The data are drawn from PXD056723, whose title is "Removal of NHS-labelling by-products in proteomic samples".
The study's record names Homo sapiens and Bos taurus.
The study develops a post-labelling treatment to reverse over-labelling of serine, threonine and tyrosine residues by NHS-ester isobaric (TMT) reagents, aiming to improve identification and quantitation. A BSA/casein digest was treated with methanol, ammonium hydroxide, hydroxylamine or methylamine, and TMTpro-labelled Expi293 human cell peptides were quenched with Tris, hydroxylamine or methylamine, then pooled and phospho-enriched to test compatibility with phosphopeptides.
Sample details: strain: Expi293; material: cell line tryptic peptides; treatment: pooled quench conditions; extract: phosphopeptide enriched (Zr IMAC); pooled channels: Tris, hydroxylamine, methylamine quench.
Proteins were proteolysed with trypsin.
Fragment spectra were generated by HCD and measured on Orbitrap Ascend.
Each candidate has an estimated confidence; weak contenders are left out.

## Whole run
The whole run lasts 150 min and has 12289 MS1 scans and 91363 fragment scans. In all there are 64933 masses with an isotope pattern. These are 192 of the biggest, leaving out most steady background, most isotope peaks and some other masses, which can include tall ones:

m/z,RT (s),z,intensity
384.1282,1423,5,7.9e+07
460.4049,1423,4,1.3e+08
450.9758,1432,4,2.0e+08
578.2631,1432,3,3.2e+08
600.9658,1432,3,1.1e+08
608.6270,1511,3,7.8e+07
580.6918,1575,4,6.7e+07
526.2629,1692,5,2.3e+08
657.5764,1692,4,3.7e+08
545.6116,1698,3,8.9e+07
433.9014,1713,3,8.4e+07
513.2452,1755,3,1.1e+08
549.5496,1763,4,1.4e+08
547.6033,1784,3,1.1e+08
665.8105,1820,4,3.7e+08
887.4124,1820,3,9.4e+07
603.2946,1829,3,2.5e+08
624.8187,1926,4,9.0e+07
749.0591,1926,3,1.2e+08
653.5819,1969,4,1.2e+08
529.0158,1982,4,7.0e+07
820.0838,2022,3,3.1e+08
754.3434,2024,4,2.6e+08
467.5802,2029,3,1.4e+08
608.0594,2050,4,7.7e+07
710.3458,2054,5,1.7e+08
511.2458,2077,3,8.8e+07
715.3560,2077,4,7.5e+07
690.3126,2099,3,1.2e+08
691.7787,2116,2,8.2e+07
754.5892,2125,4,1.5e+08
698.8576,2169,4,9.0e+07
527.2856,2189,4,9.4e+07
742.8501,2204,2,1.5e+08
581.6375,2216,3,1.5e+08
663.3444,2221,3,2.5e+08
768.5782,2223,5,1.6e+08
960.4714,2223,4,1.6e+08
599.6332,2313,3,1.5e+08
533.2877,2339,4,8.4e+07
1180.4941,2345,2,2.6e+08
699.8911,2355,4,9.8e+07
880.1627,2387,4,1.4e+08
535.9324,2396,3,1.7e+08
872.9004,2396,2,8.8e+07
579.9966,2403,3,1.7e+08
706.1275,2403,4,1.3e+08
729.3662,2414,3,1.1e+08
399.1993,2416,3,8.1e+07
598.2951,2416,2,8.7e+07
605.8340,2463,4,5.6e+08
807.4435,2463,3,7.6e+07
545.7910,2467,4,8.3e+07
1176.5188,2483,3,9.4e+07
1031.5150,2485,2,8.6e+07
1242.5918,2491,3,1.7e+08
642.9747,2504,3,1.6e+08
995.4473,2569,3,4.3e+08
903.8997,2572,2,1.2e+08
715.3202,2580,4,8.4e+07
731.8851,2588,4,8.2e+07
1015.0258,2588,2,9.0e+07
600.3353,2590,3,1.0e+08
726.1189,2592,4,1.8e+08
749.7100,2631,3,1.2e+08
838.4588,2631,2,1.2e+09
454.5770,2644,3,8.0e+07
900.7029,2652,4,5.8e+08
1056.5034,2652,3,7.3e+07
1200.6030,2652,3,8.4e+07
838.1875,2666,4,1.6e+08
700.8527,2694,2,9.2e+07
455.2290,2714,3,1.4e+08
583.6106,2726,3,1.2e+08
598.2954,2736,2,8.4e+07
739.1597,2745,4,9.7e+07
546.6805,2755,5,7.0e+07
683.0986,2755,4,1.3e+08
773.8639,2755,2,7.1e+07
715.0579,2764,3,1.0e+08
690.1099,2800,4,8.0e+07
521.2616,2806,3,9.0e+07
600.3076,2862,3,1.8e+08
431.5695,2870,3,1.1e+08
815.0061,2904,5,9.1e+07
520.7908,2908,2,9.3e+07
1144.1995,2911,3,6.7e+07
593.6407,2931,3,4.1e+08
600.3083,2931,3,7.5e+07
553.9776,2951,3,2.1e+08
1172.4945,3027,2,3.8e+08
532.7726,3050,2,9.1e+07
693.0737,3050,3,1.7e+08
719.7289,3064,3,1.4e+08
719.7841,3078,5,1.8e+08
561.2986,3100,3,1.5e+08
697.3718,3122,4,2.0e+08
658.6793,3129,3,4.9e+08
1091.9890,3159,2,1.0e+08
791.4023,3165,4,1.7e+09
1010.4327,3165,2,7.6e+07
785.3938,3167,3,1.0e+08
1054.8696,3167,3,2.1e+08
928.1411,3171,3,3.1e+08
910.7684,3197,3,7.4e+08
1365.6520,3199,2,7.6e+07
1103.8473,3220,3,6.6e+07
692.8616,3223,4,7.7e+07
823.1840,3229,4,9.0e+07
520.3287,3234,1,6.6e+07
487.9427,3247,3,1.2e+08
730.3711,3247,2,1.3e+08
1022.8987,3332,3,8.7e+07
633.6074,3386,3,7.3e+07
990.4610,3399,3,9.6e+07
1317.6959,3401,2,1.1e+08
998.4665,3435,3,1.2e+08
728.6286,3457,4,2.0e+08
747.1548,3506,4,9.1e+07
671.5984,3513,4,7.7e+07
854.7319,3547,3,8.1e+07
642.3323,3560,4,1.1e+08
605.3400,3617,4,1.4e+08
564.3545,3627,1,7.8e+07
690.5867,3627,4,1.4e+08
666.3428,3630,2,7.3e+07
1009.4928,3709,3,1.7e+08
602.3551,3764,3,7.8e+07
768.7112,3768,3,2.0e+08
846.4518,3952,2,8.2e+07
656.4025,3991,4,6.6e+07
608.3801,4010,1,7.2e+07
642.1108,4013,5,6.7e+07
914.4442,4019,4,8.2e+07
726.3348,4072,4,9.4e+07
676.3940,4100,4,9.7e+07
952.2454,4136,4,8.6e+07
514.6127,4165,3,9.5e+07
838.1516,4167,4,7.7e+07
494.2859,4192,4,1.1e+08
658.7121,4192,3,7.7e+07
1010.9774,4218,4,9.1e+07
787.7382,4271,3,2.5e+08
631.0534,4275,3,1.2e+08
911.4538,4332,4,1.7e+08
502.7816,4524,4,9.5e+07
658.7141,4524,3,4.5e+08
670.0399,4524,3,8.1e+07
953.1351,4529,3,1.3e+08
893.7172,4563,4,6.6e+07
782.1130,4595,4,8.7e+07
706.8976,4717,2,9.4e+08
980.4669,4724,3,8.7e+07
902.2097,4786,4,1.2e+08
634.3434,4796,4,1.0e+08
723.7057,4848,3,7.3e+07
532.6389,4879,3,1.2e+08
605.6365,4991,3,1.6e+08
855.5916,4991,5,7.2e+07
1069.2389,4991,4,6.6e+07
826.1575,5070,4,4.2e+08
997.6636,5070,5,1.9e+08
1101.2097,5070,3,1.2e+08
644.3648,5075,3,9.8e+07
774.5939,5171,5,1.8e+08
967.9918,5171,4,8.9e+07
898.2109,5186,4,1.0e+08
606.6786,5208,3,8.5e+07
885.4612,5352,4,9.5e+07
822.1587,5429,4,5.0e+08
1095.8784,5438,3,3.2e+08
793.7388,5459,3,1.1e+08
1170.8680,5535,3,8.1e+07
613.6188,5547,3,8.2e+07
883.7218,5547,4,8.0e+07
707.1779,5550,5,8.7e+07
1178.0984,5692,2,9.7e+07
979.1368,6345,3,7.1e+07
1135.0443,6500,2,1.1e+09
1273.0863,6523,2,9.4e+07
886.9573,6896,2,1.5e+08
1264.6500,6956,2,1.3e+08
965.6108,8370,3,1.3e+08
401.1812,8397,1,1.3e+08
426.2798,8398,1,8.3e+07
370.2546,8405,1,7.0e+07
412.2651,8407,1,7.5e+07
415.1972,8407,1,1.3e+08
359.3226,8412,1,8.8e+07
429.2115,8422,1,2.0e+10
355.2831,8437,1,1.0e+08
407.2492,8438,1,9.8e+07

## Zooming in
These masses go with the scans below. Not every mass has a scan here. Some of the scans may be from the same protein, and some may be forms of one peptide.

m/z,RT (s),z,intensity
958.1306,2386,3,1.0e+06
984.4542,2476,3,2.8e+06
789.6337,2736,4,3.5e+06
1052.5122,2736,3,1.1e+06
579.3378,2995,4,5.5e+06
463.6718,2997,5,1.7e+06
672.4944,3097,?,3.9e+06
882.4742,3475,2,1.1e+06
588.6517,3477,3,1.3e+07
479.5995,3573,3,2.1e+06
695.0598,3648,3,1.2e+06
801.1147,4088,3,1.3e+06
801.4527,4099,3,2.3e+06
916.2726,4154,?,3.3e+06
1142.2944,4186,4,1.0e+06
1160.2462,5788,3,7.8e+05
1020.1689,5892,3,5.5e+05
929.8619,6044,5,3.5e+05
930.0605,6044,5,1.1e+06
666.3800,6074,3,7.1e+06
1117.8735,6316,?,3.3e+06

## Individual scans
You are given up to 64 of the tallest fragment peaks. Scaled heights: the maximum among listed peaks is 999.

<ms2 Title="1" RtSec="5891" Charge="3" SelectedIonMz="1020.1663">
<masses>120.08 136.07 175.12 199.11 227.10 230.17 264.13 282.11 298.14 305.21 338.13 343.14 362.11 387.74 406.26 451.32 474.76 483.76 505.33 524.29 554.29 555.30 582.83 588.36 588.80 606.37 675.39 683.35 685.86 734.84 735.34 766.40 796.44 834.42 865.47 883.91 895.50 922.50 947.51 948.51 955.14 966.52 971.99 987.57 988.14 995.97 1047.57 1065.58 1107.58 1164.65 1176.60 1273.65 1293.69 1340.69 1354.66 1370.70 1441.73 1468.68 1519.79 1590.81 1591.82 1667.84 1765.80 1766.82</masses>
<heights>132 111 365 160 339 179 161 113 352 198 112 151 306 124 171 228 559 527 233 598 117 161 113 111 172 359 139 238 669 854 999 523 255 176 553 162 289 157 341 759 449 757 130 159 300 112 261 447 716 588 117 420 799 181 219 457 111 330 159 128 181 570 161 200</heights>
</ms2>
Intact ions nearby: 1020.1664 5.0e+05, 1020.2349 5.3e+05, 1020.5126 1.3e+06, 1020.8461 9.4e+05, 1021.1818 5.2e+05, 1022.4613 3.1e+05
Suggested sequence: (+304.21)-TVTC(+57.02)VTVVEPEAPPS(+79.97)PDVLQAATHR
Confidence: 99%
From: PHD and RING finger domain-containing protein 1 (PHRF1, Q9P1Y6)
Fragment matches: 175.12 y1 | 199.11 internal EP-CO | 227.10 internal EP | 298.14 internal PEA | 305.21 cleaved tag | 362.11 internal PPS(+79.97) | 406.26 b1 | 505.33 b2 | 554.29 y10++ | 555.30 y5 | 588.36 b3-H2O | 588.80 y11-H3PO4++ | 606.37 b3 | 683.35 y6 | 685.86 y13-H3PO4++ | 734.84 y13++ | 735.34 y13++ iso1 | 766.40 b4 | 796.44 y7 | 834.42 y16-H3PO4++ | 865.47 b5 | 895.50 y8 | 948.51 b6-H2O | 966.52 b6 | 1047.57 b7-H2O | 1065.58 b7 | 1107.58 y10 | 1164.65 b8 | 1176.60 y11-H3PO4 | 1273.65 y12-H3PO4 | 1293.69 b9 | 1370.70 y13-H3PO4 | 1441.73 y14-H3PO4 | 1468.68 y13 | 1519.79 b11 | 1590.81 b12 | 1591.82 b12 iso1 | 1667.84 y16-H3PO4 | 1765.80 y16 | 1766.82 y16 iso1

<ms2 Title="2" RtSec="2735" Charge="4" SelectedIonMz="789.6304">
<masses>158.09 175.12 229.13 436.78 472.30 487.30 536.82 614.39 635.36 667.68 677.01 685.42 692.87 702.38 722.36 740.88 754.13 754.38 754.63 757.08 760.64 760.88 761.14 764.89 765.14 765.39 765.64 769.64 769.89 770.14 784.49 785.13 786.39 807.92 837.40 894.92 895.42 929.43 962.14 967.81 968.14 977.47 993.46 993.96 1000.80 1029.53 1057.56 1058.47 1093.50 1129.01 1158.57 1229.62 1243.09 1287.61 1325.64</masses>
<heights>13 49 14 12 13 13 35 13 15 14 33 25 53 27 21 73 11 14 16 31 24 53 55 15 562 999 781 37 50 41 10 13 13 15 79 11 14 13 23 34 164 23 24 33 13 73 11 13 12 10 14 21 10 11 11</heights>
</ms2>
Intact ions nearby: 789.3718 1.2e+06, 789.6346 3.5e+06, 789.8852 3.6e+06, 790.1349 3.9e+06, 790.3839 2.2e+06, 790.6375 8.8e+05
Suggested sequence: (+304.21)-LRGAVAAEGAS(+79.97)DTEREEPTESQGLAAR
Confidence: 99%
From: PHD and RING finger domain-containing protein 1 (PHRF1, Q9P1Y6)
Fragment matches: 158.09 y1-NH3 | 175.12 y1 | 229.13 y2-NH3 | 436.78 b6++ | 472.30 b7++ | 487.30 y5 | 536.82 b8++ | 614.39 b3-NH3 | 635.36 b11-H3PO4++ | 685.42 b4-NH3 | 692.87 b12-H3PO4++ | 702.38 y7 | 722.36 y13++ | 765.14 precursor-H3PO4++++ | 765.39 precursor-H3PO4++++ iso1 | 765.64 precursor-H3PO4++++ iso2 | 784.49 b5-NH3 | 785.13 precursor-H2O++++ | 807.92 b14-H3PO4++ | 837.40 y15++ | 894.92 y16++ | 895.42 y16++ iso1 | 929.43 y17-H3PO4++ | 993.46 y19-H3PO4++ | 993.96 y19-H3PO4++ iso1 | 1029.53 y10 | 1093.50 y21-H3PO4++ | 1129.01 y22-H3PO4++ | 1158.57 y11 | 1287.61 y12

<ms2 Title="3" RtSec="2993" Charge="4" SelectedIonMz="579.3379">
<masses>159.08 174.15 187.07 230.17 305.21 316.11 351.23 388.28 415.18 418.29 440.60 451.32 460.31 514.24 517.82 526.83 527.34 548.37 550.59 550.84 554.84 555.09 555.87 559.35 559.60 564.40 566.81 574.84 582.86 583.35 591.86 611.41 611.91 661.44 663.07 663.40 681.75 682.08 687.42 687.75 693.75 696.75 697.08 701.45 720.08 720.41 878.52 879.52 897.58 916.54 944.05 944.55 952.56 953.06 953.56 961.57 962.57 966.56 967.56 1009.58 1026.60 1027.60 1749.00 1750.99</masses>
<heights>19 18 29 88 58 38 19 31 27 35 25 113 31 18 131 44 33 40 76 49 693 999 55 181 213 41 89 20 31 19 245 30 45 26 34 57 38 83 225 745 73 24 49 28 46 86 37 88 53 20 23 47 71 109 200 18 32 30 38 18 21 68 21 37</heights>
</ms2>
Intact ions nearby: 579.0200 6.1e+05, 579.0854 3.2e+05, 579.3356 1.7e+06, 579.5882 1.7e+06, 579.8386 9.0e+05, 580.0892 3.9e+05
Suggested sequence: (+304.21)-LK(+304.21)S(+79.97)DERPVHIK(+304.21)
Confidence: 99%
From: E3 ubiquitin-protein ligase TRIM33 (TRIM33, Q9UPN9)
Fragment matches: 305.21 cleaved tag | 351.23 y3++ | 418.29 b1 | 451.32 y1 | 460.31 b3-H3PO4++ | 517.82 b4-H3PO4++ | 527.34 y6++ | 554.84 precursor-H3PO4++++ | 555.09 precursor-H3PO4++++ iso1 | 564.40 y2 | 566.81 b4++ | 574.84 precursor-H2O++++ | 582.86 y7-H2O++ | 583.35 y7-NH3++ | 591.86 y7++ | 701.45 y3 | 897.58 y5

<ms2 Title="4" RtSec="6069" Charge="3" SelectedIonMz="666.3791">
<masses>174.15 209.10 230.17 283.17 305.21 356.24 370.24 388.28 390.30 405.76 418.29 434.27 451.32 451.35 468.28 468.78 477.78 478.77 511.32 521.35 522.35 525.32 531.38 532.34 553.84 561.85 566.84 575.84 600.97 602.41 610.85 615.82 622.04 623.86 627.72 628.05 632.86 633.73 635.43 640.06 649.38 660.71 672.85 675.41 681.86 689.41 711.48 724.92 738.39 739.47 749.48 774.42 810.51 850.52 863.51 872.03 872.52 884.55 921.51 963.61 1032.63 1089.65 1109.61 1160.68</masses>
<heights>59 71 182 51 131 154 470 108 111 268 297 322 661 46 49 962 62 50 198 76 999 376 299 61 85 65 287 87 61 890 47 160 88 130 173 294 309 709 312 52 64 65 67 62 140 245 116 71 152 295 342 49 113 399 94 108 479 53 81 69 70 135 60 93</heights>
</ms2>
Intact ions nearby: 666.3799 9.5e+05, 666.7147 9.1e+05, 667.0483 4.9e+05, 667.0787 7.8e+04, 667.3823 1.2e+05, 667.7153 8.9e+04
Suggested sequence: (+304.21)-LIAHAGS(+79.97)LTNLAK(+304.21)
Confidence: 99%
From: Nucleolar protein 56 (NOP56, O00567)
Fragment matches: 209.10 internal AH | 305.21 cleaved tag | 370.24 b4++ | 390.30 a1 | 405.76 b5++ | 418.29 b1 | 434.27 b6++ | 451.32 y1 | 468.78 b7-H3PO4++ | 522.35 y2 | 525.32 b8-H3PO4++ | 531.38 b2 | 575.84 b9-H3PO4++ | 602.41 b3 | 615.82 b9-H2O++ | 632.86 b10-H3PO4++ | 633.73 precursor-H3PO4+++ | 635.43 y3 | 649.38 y10-H3PO4++ | 660.71 precursor-NH3+++ | 672.85 b10-H2O++ | 681.86 b10++ | 689.41 b11-H3PO4++ | 711.48 a4 | 724.92 b12-H3PO4++ | 738.39 b11++ | 739.47 b4 | 749.48 y4 | 810.51 b5 | 850.52 y5 | 963.61 y6 | 1032.63 y7-H3PO4 | 1089.65 y8-H3PO4 | 1160.68 y9-H3PO4

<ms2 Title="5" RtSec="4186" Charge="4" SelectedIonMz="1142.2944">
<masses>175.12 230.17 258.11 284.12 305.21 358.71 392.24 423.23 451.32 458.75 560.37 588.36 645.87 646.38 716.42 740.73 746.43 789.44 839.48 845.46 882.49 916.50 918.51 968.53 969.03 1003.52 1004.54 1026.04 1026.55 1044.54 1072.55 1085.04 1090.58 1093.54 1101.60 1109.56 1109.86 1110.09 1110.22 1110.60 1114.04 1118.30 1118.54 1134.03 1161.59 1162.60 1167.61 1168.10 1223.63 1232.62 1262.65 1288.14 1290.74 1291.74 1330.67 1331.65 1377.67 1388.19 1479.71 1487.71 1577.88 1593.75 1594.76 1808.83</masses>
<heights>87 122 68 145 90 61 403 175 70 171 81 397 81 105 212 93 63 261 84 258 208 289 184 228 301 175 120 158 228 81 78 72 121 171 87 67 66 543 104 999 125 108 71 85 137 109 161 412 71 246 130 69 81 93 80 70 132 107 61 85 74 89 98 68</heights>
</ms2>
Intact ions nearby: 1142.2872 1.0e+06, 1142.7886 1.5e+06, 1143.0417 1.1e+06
Suggested sequence: (+304.21)-SPVQEASSATDTDTNS(+79.97)QEDPADTASVSSLSLSTGHTK(+304.21)R
Confidence: 90%
Next best: (+304.21)-SPVQEASSATDTDT(+79.97)NSQEDPADTASVSSLSLSTGHTK(+304.21)R [10%]
Localization is not certain.
From: Protein FAM91A1 (FAM91A1, Q658Y4)
Fragment matches (best match): 175.12 y1 | 258.11 internal QE | 284.12 internal DPA | 305.21 cleaved tag | 392.24 b1 | 560.37 a3 | 588.36 b3 | 645.87 y9++ | 646.38 y9++ iso1 | 716.42 b4 | 789.44 y12++ | 845.46 b5 | 882.49 y14++ | 916.50 b6 | 968.53 y16++ | 969.03 y16++ iso1 | 1003.52 b7 | 1026.04 y17++ | 1026.55 y17++ iso1 | 1072.55 b8-H2O | 1110.09 y19++ | 1110.60 y19++ iso1 | 1161.59 b9 | 1167.61 y20++ | 1223.63 y21-NH3++ | 1262.65 b10 | 1290.74 y9 | 1291.74 y9 iso1 | 1330.67 y23-H3PO4++ | 1377.67 b11 | 1577.88 y12 | 1593.75 b13 | 1594.76 b13 iso1 | 1808.83 b15

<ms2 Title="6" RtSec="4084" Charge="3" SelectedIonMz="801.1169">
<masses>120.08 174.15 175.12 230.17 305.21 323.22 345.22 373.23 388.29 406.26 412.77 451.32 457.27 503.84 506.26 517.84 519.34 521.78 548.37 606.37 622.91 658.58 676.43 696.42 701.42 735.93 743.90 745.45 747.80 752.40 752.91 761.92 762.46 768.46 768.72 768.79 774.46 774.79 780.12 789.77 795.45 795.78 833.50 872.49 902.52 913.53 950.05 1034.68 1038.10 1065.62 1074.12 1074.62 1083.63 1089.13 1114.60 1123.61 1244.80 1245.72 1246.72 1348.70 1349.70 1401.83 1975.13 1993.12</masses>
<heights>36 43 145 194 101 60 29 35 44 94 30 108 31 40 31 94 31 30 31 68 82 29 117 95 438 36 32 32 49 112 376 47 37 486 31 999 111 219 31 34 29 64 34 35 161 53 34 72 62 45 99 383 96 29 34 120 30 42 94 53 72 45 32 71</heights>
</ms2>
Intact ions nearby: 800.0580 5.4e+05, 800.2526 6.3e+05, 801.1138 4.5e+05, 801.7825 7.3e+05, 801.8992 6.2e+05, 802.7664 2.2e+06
Suggested sequence: (+304.21)-TISINS(+79.97)PK(+304.21)AQTVQAVR
Confidence: 99%
From: PHD and RING finger domain-containing protein 1 (PHRF1, Q9P1Y6)
Fragment matches: 175.12 y1 | 305.21 cleaved tag | 345.22 y3 | 406.26 b1 | 519.34 b2 | 606.37 b3 | 701.42 y10++ | 735.93 y11-H3PO4++ | 768.46 precursor-H3PO4+++ | 768.79 precursor-H3PO4+++ iso1 | 833.50 b5 | 872.49 y8 | 902.52 b6-H3PO4 | 1401.83 y10

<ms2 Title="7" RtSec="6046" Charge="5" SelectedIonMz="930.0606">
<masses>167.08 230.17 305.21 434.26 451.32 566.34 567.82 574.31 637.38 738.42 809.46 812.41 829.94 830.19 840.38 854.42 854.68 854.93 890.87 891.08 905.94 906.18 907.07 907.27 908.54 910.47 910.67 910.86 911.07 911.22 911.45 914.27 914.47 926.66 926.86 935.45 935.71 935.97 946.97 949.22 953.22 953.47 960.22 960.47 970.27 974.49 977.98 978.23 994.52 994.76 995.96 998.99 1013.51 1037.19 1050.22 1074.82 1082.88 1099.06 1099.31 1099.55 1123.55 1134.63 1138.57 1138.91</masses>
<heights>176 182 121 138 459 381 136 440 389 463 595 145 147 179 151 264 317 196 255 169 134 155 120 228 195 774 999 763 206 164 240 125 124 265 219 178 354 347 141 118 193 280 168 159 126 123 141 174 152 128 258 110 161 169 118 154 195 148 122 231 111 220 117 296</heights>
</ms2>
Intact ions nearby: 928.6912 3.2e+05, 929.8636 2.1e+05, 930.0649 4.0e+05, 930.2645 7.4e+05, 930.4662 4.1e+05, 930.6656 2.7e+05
Suggested sequence: (+304.21)-EAS(+79.97)PAPLAQGEPGREDLPTRLPALGEAHVS(+79.97)PEVATADK(+304.21) as its M+1 isotope
Confidence: 80%
Next best: (+304.21)-EAS(+79.97)PAPLAQGEPGREDLPT(+79.97)RLPALGEAHVSPEVATADK(+304.21) as its M+1 isotope [10%]
Localization is not certain.
From: PHD and RING finger domain-containing protein 1 (PHRF1, Q9P1Y6)
Fragment matches (best match): 305.21 cleaved tag | 434.26 b1 | 451.32 y1 | 566.34 y2 | 567.82 y8++ | 574.31 b3-H3PO4 | 637.38 y3 | 738.42 y4 | 809.46 y5 | 840.38 b5 | 908.54 y6 | 1134.63 y8

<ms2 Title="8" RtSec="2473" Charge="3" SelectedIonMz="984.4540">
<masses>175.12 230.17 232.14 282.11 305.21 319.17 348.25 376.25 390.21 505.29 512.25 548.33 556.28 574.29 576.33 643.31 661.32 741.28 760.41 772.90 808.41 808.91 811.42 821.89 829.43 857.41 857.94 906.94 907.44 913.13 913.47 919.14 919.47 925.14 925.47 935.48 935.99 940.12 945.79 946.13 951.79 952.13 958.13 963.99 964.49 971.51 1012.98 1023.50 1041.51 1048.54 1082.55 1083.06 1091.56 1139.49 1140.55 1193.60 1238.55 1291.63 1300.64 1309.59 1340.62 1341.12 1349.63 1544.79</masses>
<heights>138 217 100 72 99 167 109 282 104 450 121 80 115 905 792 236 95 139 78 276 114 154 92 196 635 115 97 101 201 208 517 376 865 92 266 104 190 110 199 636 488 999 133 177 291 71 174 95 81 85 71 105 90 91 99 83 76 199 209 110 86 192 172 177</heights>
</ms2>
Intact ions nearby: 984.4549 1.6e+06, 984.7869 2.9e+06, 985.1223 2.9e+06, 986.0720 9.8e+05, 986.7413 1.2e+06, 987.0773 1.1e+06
Suggested sequence: (+304.21)-AEAPSS(+79.97)PDVAPAGK(+304.21)EDS(+79.97)PSASGR
Confidence: 98%
From: PHD and RING finger domain-containing protein 1 (PHRF1, Q9P1Y6)
Fragment matches: 175.12 y1 | 232.14 y2 | 305.21 cleaved tag | 319.17 y3 | 348.25 a1 | 376.25 b1 | 390.21 y4 | 505.29 b2 | 548.33 a3 | 556.28 y6-H2O | 574.29 y6 | 576.33 b3 | 643.31 y7-H3PO4 | 741.28 y7 | 760.41 b5 | 772.90 y13-H3PO4++ | 808.41 y14-H3PO4++ | 808.91 y14-H3PO4++ iso1 | 821.89 y13++ | 829.43 b6-H3PO4 | 857.41 y14++ | 857.94 y15-H3PO4++ | 906.94 y15++ | 907.44 y15++ iso1 | 951.79 precursor-H3PO4+++ | 952.13 precursor-H3PO4+++ iso1 | 963.99 y17-H3PO4++ | 964.49 y17-H3PO4++ iso1 | 1012.98 y17++ | 1041.51 b8-H3PO4 | 1139.49 b8 | 1140.55 b17-H3PO4++ | 1238.55 b9 | 1309.59 b10 | 1544.79 y13-H3PO4

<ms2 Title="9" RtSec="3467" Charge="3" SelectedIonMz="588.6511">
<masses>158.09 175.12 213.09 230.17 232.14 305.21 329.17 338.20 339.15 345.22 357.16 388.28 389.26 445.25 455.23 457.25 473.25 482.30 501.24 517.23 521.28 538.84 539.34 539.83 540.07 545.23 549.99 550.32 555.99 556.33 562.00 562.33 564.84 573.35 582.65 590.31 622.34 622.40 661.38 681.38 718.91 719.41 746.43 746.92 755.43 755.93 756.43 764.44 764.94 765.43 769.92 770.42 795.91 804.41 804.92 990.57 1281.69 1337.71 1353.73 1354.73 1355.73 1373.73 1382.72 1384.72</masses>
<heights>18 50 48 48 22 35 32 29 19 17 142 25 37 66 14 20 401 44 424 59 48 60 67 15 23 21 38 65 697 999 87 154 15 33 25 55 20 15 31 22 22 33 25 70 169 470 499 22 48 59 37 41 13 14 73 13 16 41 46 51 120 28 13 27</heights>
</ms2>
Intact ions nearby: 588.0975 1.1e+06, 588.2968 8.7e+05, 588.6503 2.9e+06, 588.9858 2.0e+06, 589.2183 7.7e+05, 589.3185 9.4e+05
Suggested sequence: (+304.21)-TDS(+79.97)IGEK(+304.21)LGR
Confidence: 99%
From: Protein MON2 homolog (MON2, Q7Z3U7)
Fragment matches: 158.09 y1-NH3 | 175.12 y1 | 232.14 y2 | 305.21 cleaved tag | 345.22 y3 | 389.26 y4++ | 482.30 y6++ | 521.28 b2 | 538.84 y7++ | 539.34 y7++ iso1 | 555.99 precursor-H3PO4+++ | 556.33 precursor-H3PO4+++ iso1 | 573.35 y8-H3PO4++ | 582.65 precursor-H2O+++ | 590.31 b3-H3PO4 | 622.34 y8++ | 661.38 b7-H3PO4++ | 746.43 b9-H3PO4++

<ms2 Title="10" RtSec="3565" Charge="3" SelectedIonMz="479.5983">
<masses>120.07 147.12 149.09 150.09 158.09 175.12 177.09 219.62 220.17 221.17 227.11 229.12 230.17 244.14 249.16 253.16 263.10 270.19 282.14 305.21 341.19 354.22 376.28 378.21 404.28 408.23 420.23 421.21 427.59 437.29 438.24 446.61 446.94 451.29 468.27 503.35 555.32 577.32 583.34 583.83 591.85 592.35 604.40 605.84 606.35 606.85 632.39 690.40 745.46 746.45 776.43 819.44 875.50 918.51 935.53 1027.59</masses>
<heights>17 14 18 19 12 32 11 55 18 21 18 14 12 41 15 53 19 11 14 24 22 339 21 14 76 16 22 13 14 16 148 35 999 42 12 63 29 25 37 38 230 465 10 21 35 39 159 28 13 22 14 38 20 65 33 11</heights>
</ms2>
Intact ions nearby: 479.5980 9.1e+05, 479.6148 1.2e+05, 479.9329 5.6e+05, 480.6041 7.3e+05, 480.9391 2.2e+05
Suggested sequence: (+304.21)-VVELRPPS(+79.97)R
Confidence: 95%
From: PHD and RING finger domain-containing protein 1 (PHRF1, Q9P1Y6)
Fragment matches: 158.09 y1-NH3 | 175.12 y1 | 219.62 y4-H3PO4++ | 229.12 internal VE | 244.14 y2-H3PO4 | 270.19 internal LR | 305.21 cleaved tag | 341.19 y3-H3PO4 | 354.22 y6-H3PO4++ | 376.28 a1 | 404.28 b1 | 438.24 y4-H3PO4 | 446.94 precursor-H3PO4+++ | 451.29 b5++ | 468.27 y8-H3PO4++ | 503.35 b2 | 604.40 a3 | 632.39 b3 | 935.53 y8-H3PO4

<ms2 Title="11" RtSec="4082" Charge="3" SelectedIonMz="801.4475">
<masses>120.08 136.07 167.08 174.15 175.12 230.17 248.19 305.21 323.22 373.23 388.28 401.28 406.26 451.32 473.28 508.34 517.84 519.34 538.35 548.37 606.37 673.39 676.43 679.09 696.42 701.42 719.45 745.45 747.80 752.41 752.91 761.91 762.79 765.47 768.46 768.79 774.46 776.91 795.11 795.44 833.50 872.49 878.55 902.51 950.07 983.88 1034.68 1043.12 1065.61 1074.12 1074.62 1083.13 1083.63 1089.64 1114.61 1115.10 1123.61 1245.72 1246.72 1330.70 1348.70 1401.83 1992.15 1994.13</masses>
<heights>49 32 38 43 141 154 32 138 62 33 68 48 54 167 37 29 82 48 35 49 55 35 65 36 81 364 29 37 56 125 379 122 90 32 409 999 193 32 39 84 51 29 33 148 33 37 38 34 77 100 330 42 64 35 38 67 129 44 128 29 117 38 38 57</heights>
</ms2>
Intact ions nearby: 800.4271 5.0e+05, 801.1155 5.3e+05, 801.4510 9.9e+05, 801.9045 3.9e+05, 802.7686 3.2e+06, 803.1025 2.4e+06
Suggested sequence: (+304.21)-TISINS(+79.97)PK(+304.21)AQTVQAVR as its M+1 isotope
Confidence: 99%
From: PHD and RING finger domain-containing protein 1 (PHRF1, Q9P1Y6)
Fragment matches: 175.12 y1 | 305.21 cleaved tag | 406.26 b1 | 473.28 y4 | 519.34 b2 | 606.37 b3 | 673.39 y6 | 701.42 y10++ | 719.45 b4 | 768.46 precursor-H3PO4+++ | 768.79 precursor-H3PO4+++ iso1 | 795.11 precursor-H2O+++ | 795.44 precursor-NH3+++ | 833.50 b5 | 872.49 y8 | 902.51 b6-H3PO4 | 1401.83 y10

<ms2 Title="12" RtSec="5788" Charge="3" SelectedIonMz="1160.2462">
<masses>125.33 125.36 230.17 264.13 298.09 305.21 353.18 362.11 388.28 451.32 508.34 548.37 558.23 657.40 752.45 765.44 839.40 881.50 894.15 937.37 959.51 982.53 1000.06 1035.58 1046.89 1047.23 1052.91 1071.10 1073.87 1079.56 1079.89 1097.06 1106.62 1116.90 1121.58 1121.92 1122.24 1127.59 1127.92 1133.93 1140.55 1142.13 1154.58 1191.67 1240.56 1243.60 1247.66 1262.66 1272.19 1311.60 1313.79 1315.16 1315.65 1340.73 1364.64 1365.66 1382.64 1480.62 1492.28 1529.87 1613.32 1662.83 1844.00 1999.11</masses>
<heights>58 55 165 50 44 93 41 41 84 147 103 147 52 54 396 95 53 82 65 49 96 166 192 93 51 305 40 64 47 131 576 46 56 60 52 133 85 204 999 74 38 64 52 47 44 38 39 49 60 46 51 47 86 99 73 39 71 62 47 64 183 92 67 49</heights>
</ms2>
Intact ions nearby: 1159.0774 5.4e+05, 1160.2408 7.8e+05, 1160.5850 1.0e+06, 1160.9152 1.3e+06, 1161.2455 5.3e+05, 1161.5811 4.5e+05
Suggested sequence: (+42.01)-AEPPS(+79.97)PVHC(+57.02)VAAAAPTATVSEK(+304.21)EPFGK(+304.21)
Confidence: 99%
From: Lysine-specific demethylase RSBN1L (RSBN1L, Q6PCB5)
Fragment matches: 305.21 cleaved tag | 362.11 internal PPS(+79.97) | 451.32 y1 | 508.34 y2 | 558.23 internal PPS(+79.97)PV | 657.40 y6++ | 752.45 y4 | 765.44 y8++ | 839.40 b8-H3PO4 | 881.50 y5 | 937.37 b8 | 1000.06 y13++ | 1035.58 y14++ | 1071.10 y15++ | 1079.56 y25+++ | 1106.62 y16++ | 1127.59 precursor-H3PO4+++ | 1142.13 y17++ | 1154.58 precursor-NH3+++ | 1191.67 y18++ | 1240.56 b12-H3PO4 | 1311.60 b13-H3PO4 | 1313.79 y6 | 1315.16 b23-H3PO4++ | 1315.65 b23-H3PO4++ iso1 | 1382.64 b14-H3PO4 | 1480.62 b14 | 1529.87 y8 | 1999.11 y13

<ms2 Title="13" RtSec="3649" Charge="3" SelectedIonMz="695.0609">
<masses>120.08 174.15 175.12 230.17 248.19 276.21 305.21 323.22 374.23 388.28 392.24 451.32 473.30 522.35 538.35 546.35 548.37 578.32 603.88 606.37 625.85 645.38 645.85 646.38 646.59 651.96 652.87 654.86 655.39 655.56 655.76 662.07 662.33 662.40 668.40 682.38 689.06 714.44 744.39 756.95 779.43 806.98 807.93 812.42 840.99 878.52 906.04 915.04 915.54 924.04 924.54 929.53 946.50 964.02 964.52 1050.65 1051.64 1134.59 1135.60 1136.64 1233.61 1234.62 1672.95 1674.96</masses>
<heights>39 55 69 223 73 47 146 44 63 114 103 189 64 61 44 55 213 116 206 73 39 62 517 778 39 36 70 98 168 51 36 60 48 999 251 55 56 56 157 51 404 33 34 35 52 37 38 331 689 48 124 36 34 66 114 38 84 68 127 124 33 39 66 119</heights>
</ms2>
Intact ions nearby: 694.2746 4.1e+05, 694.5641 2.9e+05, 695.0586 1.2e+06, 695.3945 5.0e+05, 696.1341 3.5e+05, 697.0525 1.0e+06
Suggested sequence: (+304.21)-S(+79.97)VSTLK(+304.21)PC(+57.02)AK(+304.21)
Confidence: 45%
Next best: (+304.21)-SVS(+79.97)TLK(+304.21)PC(+57.02)AK(+304.21) [40%]; (+304.21)-SVST(+79.97)LK(+304.21)PC(+57.02)AK(+304.21) [15%]
Localization is not certain.
From: Protein MON2 homolog (MON2, Q7Z3U7)
Fragment matches (best match): 305.21 cleaved tag | 451.32 y1 | 473.30 b2-H3PO4 | 522.35 y2 | 603.88 b6-H3PO4++ | 606.37 y5++ | 652.87 b6++ | 662.40 precursor-H3PO4+++ | 682.38 y3 | 689.06 precursor-H2O+++ | 756.95 y8++ | 779.43 y4 | 807.93 b9-H2O++

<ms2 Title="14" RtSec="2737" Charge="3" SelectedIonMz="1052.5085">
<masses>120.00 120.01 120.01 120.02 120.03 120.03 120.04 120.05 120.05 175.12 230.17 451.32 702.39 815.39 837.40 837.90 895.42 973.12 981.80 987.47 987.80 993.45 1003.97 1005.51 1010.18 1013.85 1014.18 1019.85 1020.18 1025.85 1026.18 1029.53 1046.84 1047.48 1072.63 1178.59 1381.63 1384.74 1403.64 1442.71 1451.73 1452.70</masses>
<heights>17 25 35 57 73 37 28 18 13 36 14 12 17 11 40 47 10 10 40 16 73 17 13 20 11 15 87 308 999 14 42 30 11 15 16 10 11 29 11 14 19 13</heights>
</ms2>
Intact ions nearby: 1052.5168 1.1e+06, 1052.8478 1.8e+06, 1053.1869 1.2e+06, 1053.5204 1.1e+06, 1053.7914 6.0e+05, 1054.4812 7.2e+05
Same neutral mass as scan 2, in a different charge state and at about the same time. Shared peaks include scan 2's y1, y7, y10 and y15++.
Suggested sequence: (+304.21)-LRGAVAAEGAS(+79.97)DTEREEPTESQGLAAR
Confidence: 60%
Next best: another sequence or form [40%]
From: PHD and RING finger domain-containing protein 1 (PHRF1, Q9P1Y6), if the peptide is right
Fragment matches: 175.12 y1 | 702.39 y7 | 837.40 y15++ | 837.90 y15++ iso1 | 993.45 y19-H3PO4++ | 1019.85 precursor-H3PO4+++ | 1020.18 precursor-H3PO4+++ iso1 | 1029.53 y10 | 1046.84 precursor-NH3+++ | 1072.63 b8 | 1178.59 b20-H3PO4++ | 1384.74 b12-H3PO4

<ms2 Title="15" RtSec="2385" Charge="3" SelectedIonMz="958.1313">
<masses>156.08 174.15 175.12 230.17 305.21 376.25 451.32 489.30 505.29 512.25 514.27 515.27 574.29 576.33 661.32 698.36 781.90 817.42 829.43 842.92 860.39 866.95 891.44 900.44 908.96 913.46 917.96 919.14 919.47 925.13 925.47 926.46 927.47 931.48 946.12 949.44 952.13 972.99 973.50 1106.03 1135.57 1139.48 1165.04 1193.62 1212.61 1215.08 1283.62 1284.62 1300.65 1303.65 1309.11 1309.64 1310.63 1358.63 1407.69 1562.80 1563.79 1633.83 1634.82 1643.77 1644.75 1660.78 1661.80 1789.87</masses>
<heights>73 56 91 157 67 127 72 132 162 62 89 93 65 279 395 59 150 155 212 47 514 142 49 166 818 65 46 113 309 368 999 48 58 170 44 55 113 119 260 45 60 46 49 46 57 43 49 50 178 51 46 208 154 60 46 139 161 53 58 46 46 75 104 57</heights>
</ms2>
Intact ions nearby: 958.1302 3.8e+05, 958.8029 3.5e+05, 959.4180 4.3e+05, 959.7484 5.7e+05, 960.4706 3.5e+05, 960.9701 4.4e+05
Suggested sequence: (+304.21)-AEAPSS(+79.97)PDVAPAGK(+304.21)EDSPSASGR as its M+1 isotope
Confidence: 65%
Next best: (+304.21)-AEAPS(+79.97)SPDVAPAGK(+304.21)EDSPSASGR as its M+1 isotope [25%]
Localization is not certain.
From: PHD and RING finger domain-containing protein 1 (PHRF1, Q9P1Y6)
Fragment matches (best match): 175.12 y1 | 305.21 cleaved tag | 376.25 b1 | 505.29 b2 | 574.29 y6 | 576.33 b3 | 661.32 y7 | 781.90 y13++ | 817.42 y14++ | 829.43 b6-H3PO4 | 866.95 y15++ | 925.13 precursor-H3PO4+++ | 925.47 precursor-H3PO4+++ iso1 | 952.13 precursor-NH3+++ | 972.99 y17++ | 973.50 y17++ iso1 | 1106.03 b16++ | 1139.48 b8 | 1562.80 y13 | 1563.79 y13 iso1 | 1633.83 y14 | 1634.82 y14 iso1

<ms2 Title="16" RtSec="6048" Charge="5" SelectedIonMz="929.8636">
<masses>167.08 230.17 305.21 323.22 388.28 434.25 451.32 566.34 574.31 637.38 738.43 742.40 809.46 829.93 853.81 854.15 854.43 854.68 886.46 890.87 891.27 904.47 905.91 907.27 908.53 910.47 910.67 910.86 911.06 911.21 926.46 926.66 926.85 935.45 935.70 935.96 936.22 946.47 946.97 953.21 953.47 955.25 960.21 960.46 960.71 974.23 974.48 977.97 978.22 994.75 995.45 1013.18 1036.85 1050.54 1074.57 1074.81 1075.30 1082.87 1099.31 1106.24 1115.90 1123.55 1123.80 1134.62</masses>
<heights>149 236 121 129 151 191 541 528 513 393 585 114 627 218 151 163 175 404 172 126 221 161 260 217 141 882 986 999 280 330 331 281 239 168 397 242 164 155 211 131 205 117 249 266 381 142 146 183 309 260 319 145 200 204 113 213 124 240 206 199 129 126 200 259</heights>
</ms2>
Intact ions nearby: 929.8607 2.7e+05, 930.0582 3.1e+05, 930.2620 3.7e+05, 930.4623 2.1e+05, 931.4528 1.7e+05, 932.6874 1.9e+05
Suggested sequence: (+304.21)-EAS(+79.97)PAPLAQGEPGREDLPTRLPALGEAHVS(+79.97)PEVATADK(+304.21)
Confidence: 80%
Next best: (+304.21)-EAS(+79.97)PAPLAQGEPGREDLPT(+79.97)RLPALGEAHVSPEVATADK(+304.21) [10%]
Localization is not certain.
From: PHD and RING finger domain-containing protein 1 (PHRF1, Q9P1Y6)
Fragment matches (best match): 305.21 cleaved tag | 434.25 b1 | 451.32 y1 | 566.34 y2 | 574.31 b3-H3PO4 | 637.38 y3 | 738.43 y4 | 742.40 b5-H3PO4 | 809.46 y5 | 908.53 y6 | 926.46 precursor-NH3^5 | 946.47 b16-H3PO4++ | 946.97 b16-H3PO4++ iso1 | 995.45 b16++ | 1013.18 b26+++ | 1036.85 b27+++ | 1134.62 y8

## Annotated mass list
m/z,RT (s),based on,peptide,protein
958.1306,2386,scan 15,(+304.21)-AEAPSS(+79.97)PDVAPAGK(+304.21)EDSPSASGR as its M+1 isotope (site uncertain),PHRF1
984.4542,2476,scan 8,(+304.21)-AEAPSS(+79.97)PDVAPAGK(+304.21)EDS(+79.97)PSASGR,PHRF1
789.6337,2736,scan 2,(+304.21)-LRGAVAAEGAS(+79.97)DTEREEPTESQGLAAR,PHRF1
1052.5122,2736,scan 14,(+304.21)-LRGAVAAEGAS(+79.97)DTEREEPTESQGLAAR (uncertain),"PHRF1, if the peptide is right"
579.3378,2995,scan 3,(+304.21)-LK(+304.21)S(+79.97)DERPVHIK(+304.21),TRIM33
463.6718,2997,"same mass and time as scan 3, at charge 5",(+304.21)-LK(+304.21)S(+79.97)DERPVHIK(+304.21),TRIM33
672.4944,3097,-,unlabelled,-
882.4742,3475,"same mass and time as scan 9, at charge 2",(+304.21)-TDS(+79.97)IGEK(+304.21)LGR,MON2
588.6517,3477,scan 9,(+304.21)-TDS(+79.97)IGEK(+304.21)LGR,MON2
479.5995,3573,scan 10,(+304.21)-VVELRPPS(+79.97)R,PHRF1
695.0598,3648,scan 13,(+304.21)-S(+79.97)VSTLK(+304.21)PC(+57.02)AK(+304.21) (site uncertain),MON2
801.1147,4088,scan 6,(+304.21)-TISINS(+79.97)PK(+304.21)AQTVQAVR,PHRF1
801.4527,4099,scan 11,(+304.21)-TISINS(+79.97)PK(+304.21)AQTVQAVR as its M+1 isotope,PHRF1
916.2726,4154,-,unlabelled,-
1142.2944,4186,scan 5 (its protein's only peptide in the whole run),(+304.21)-SPVQEASSATDTDTNS(+79.97)QEDPADTASVSSLSLSTGHTK(+304.21)R (site uncertain),FAM91A1 (rests on one peptide)
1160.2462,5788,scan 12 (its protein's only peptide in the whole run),(+42.01)-AEPPS(+79.97)PVHC(+57.02)VAAAAPTATVSEK(+304.21)EPFGK(+304.21),RSBN1L (rests on one peptide)
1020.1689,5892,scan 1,(+304.21)-TVTC(+57.02)VTVVEPEAPPS(+79.97)PDVLQAATHR,PHRF1
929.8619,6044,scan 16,(+304.21)-EAS(+79.97)PAPLAQGEPGREDLPTRLPALGEAHVS(+79.97)PEVATADK(+304.21) (site uncertain),PHRF1
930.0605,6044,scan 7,(+304.21)-EAS(+79.97)PAPLAQGEPGREDLPTRLPALGEAHVS(+79.97)PEVATADK(+304.21) as its M+1 isotope (site uncertain),PHRF1
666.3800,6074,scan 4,(+304.21)-LIAHAGS(+79.97)LTNLAK(+304.21),NOP56
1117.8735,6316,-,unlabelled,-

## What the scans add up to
- Scans 1, 2, 6, 7, 8, 10, 11, 15 and 16: 6 peptides of PHD and RING finger domain-containing protein 1 (PHRF1, Q9P1Y6). These scans cover residues 862-877, 905-931, 959-992, 1200-1237 and 1355-1377 of its 1649 residues. Scan 14 may belong here too.
- Scans 9 and 13: 2 peptides of Protein MON2 homolog (MON2, Q7Z3U7). These scans cover residues 205-214 and 1212-1221 of its 1717 residues.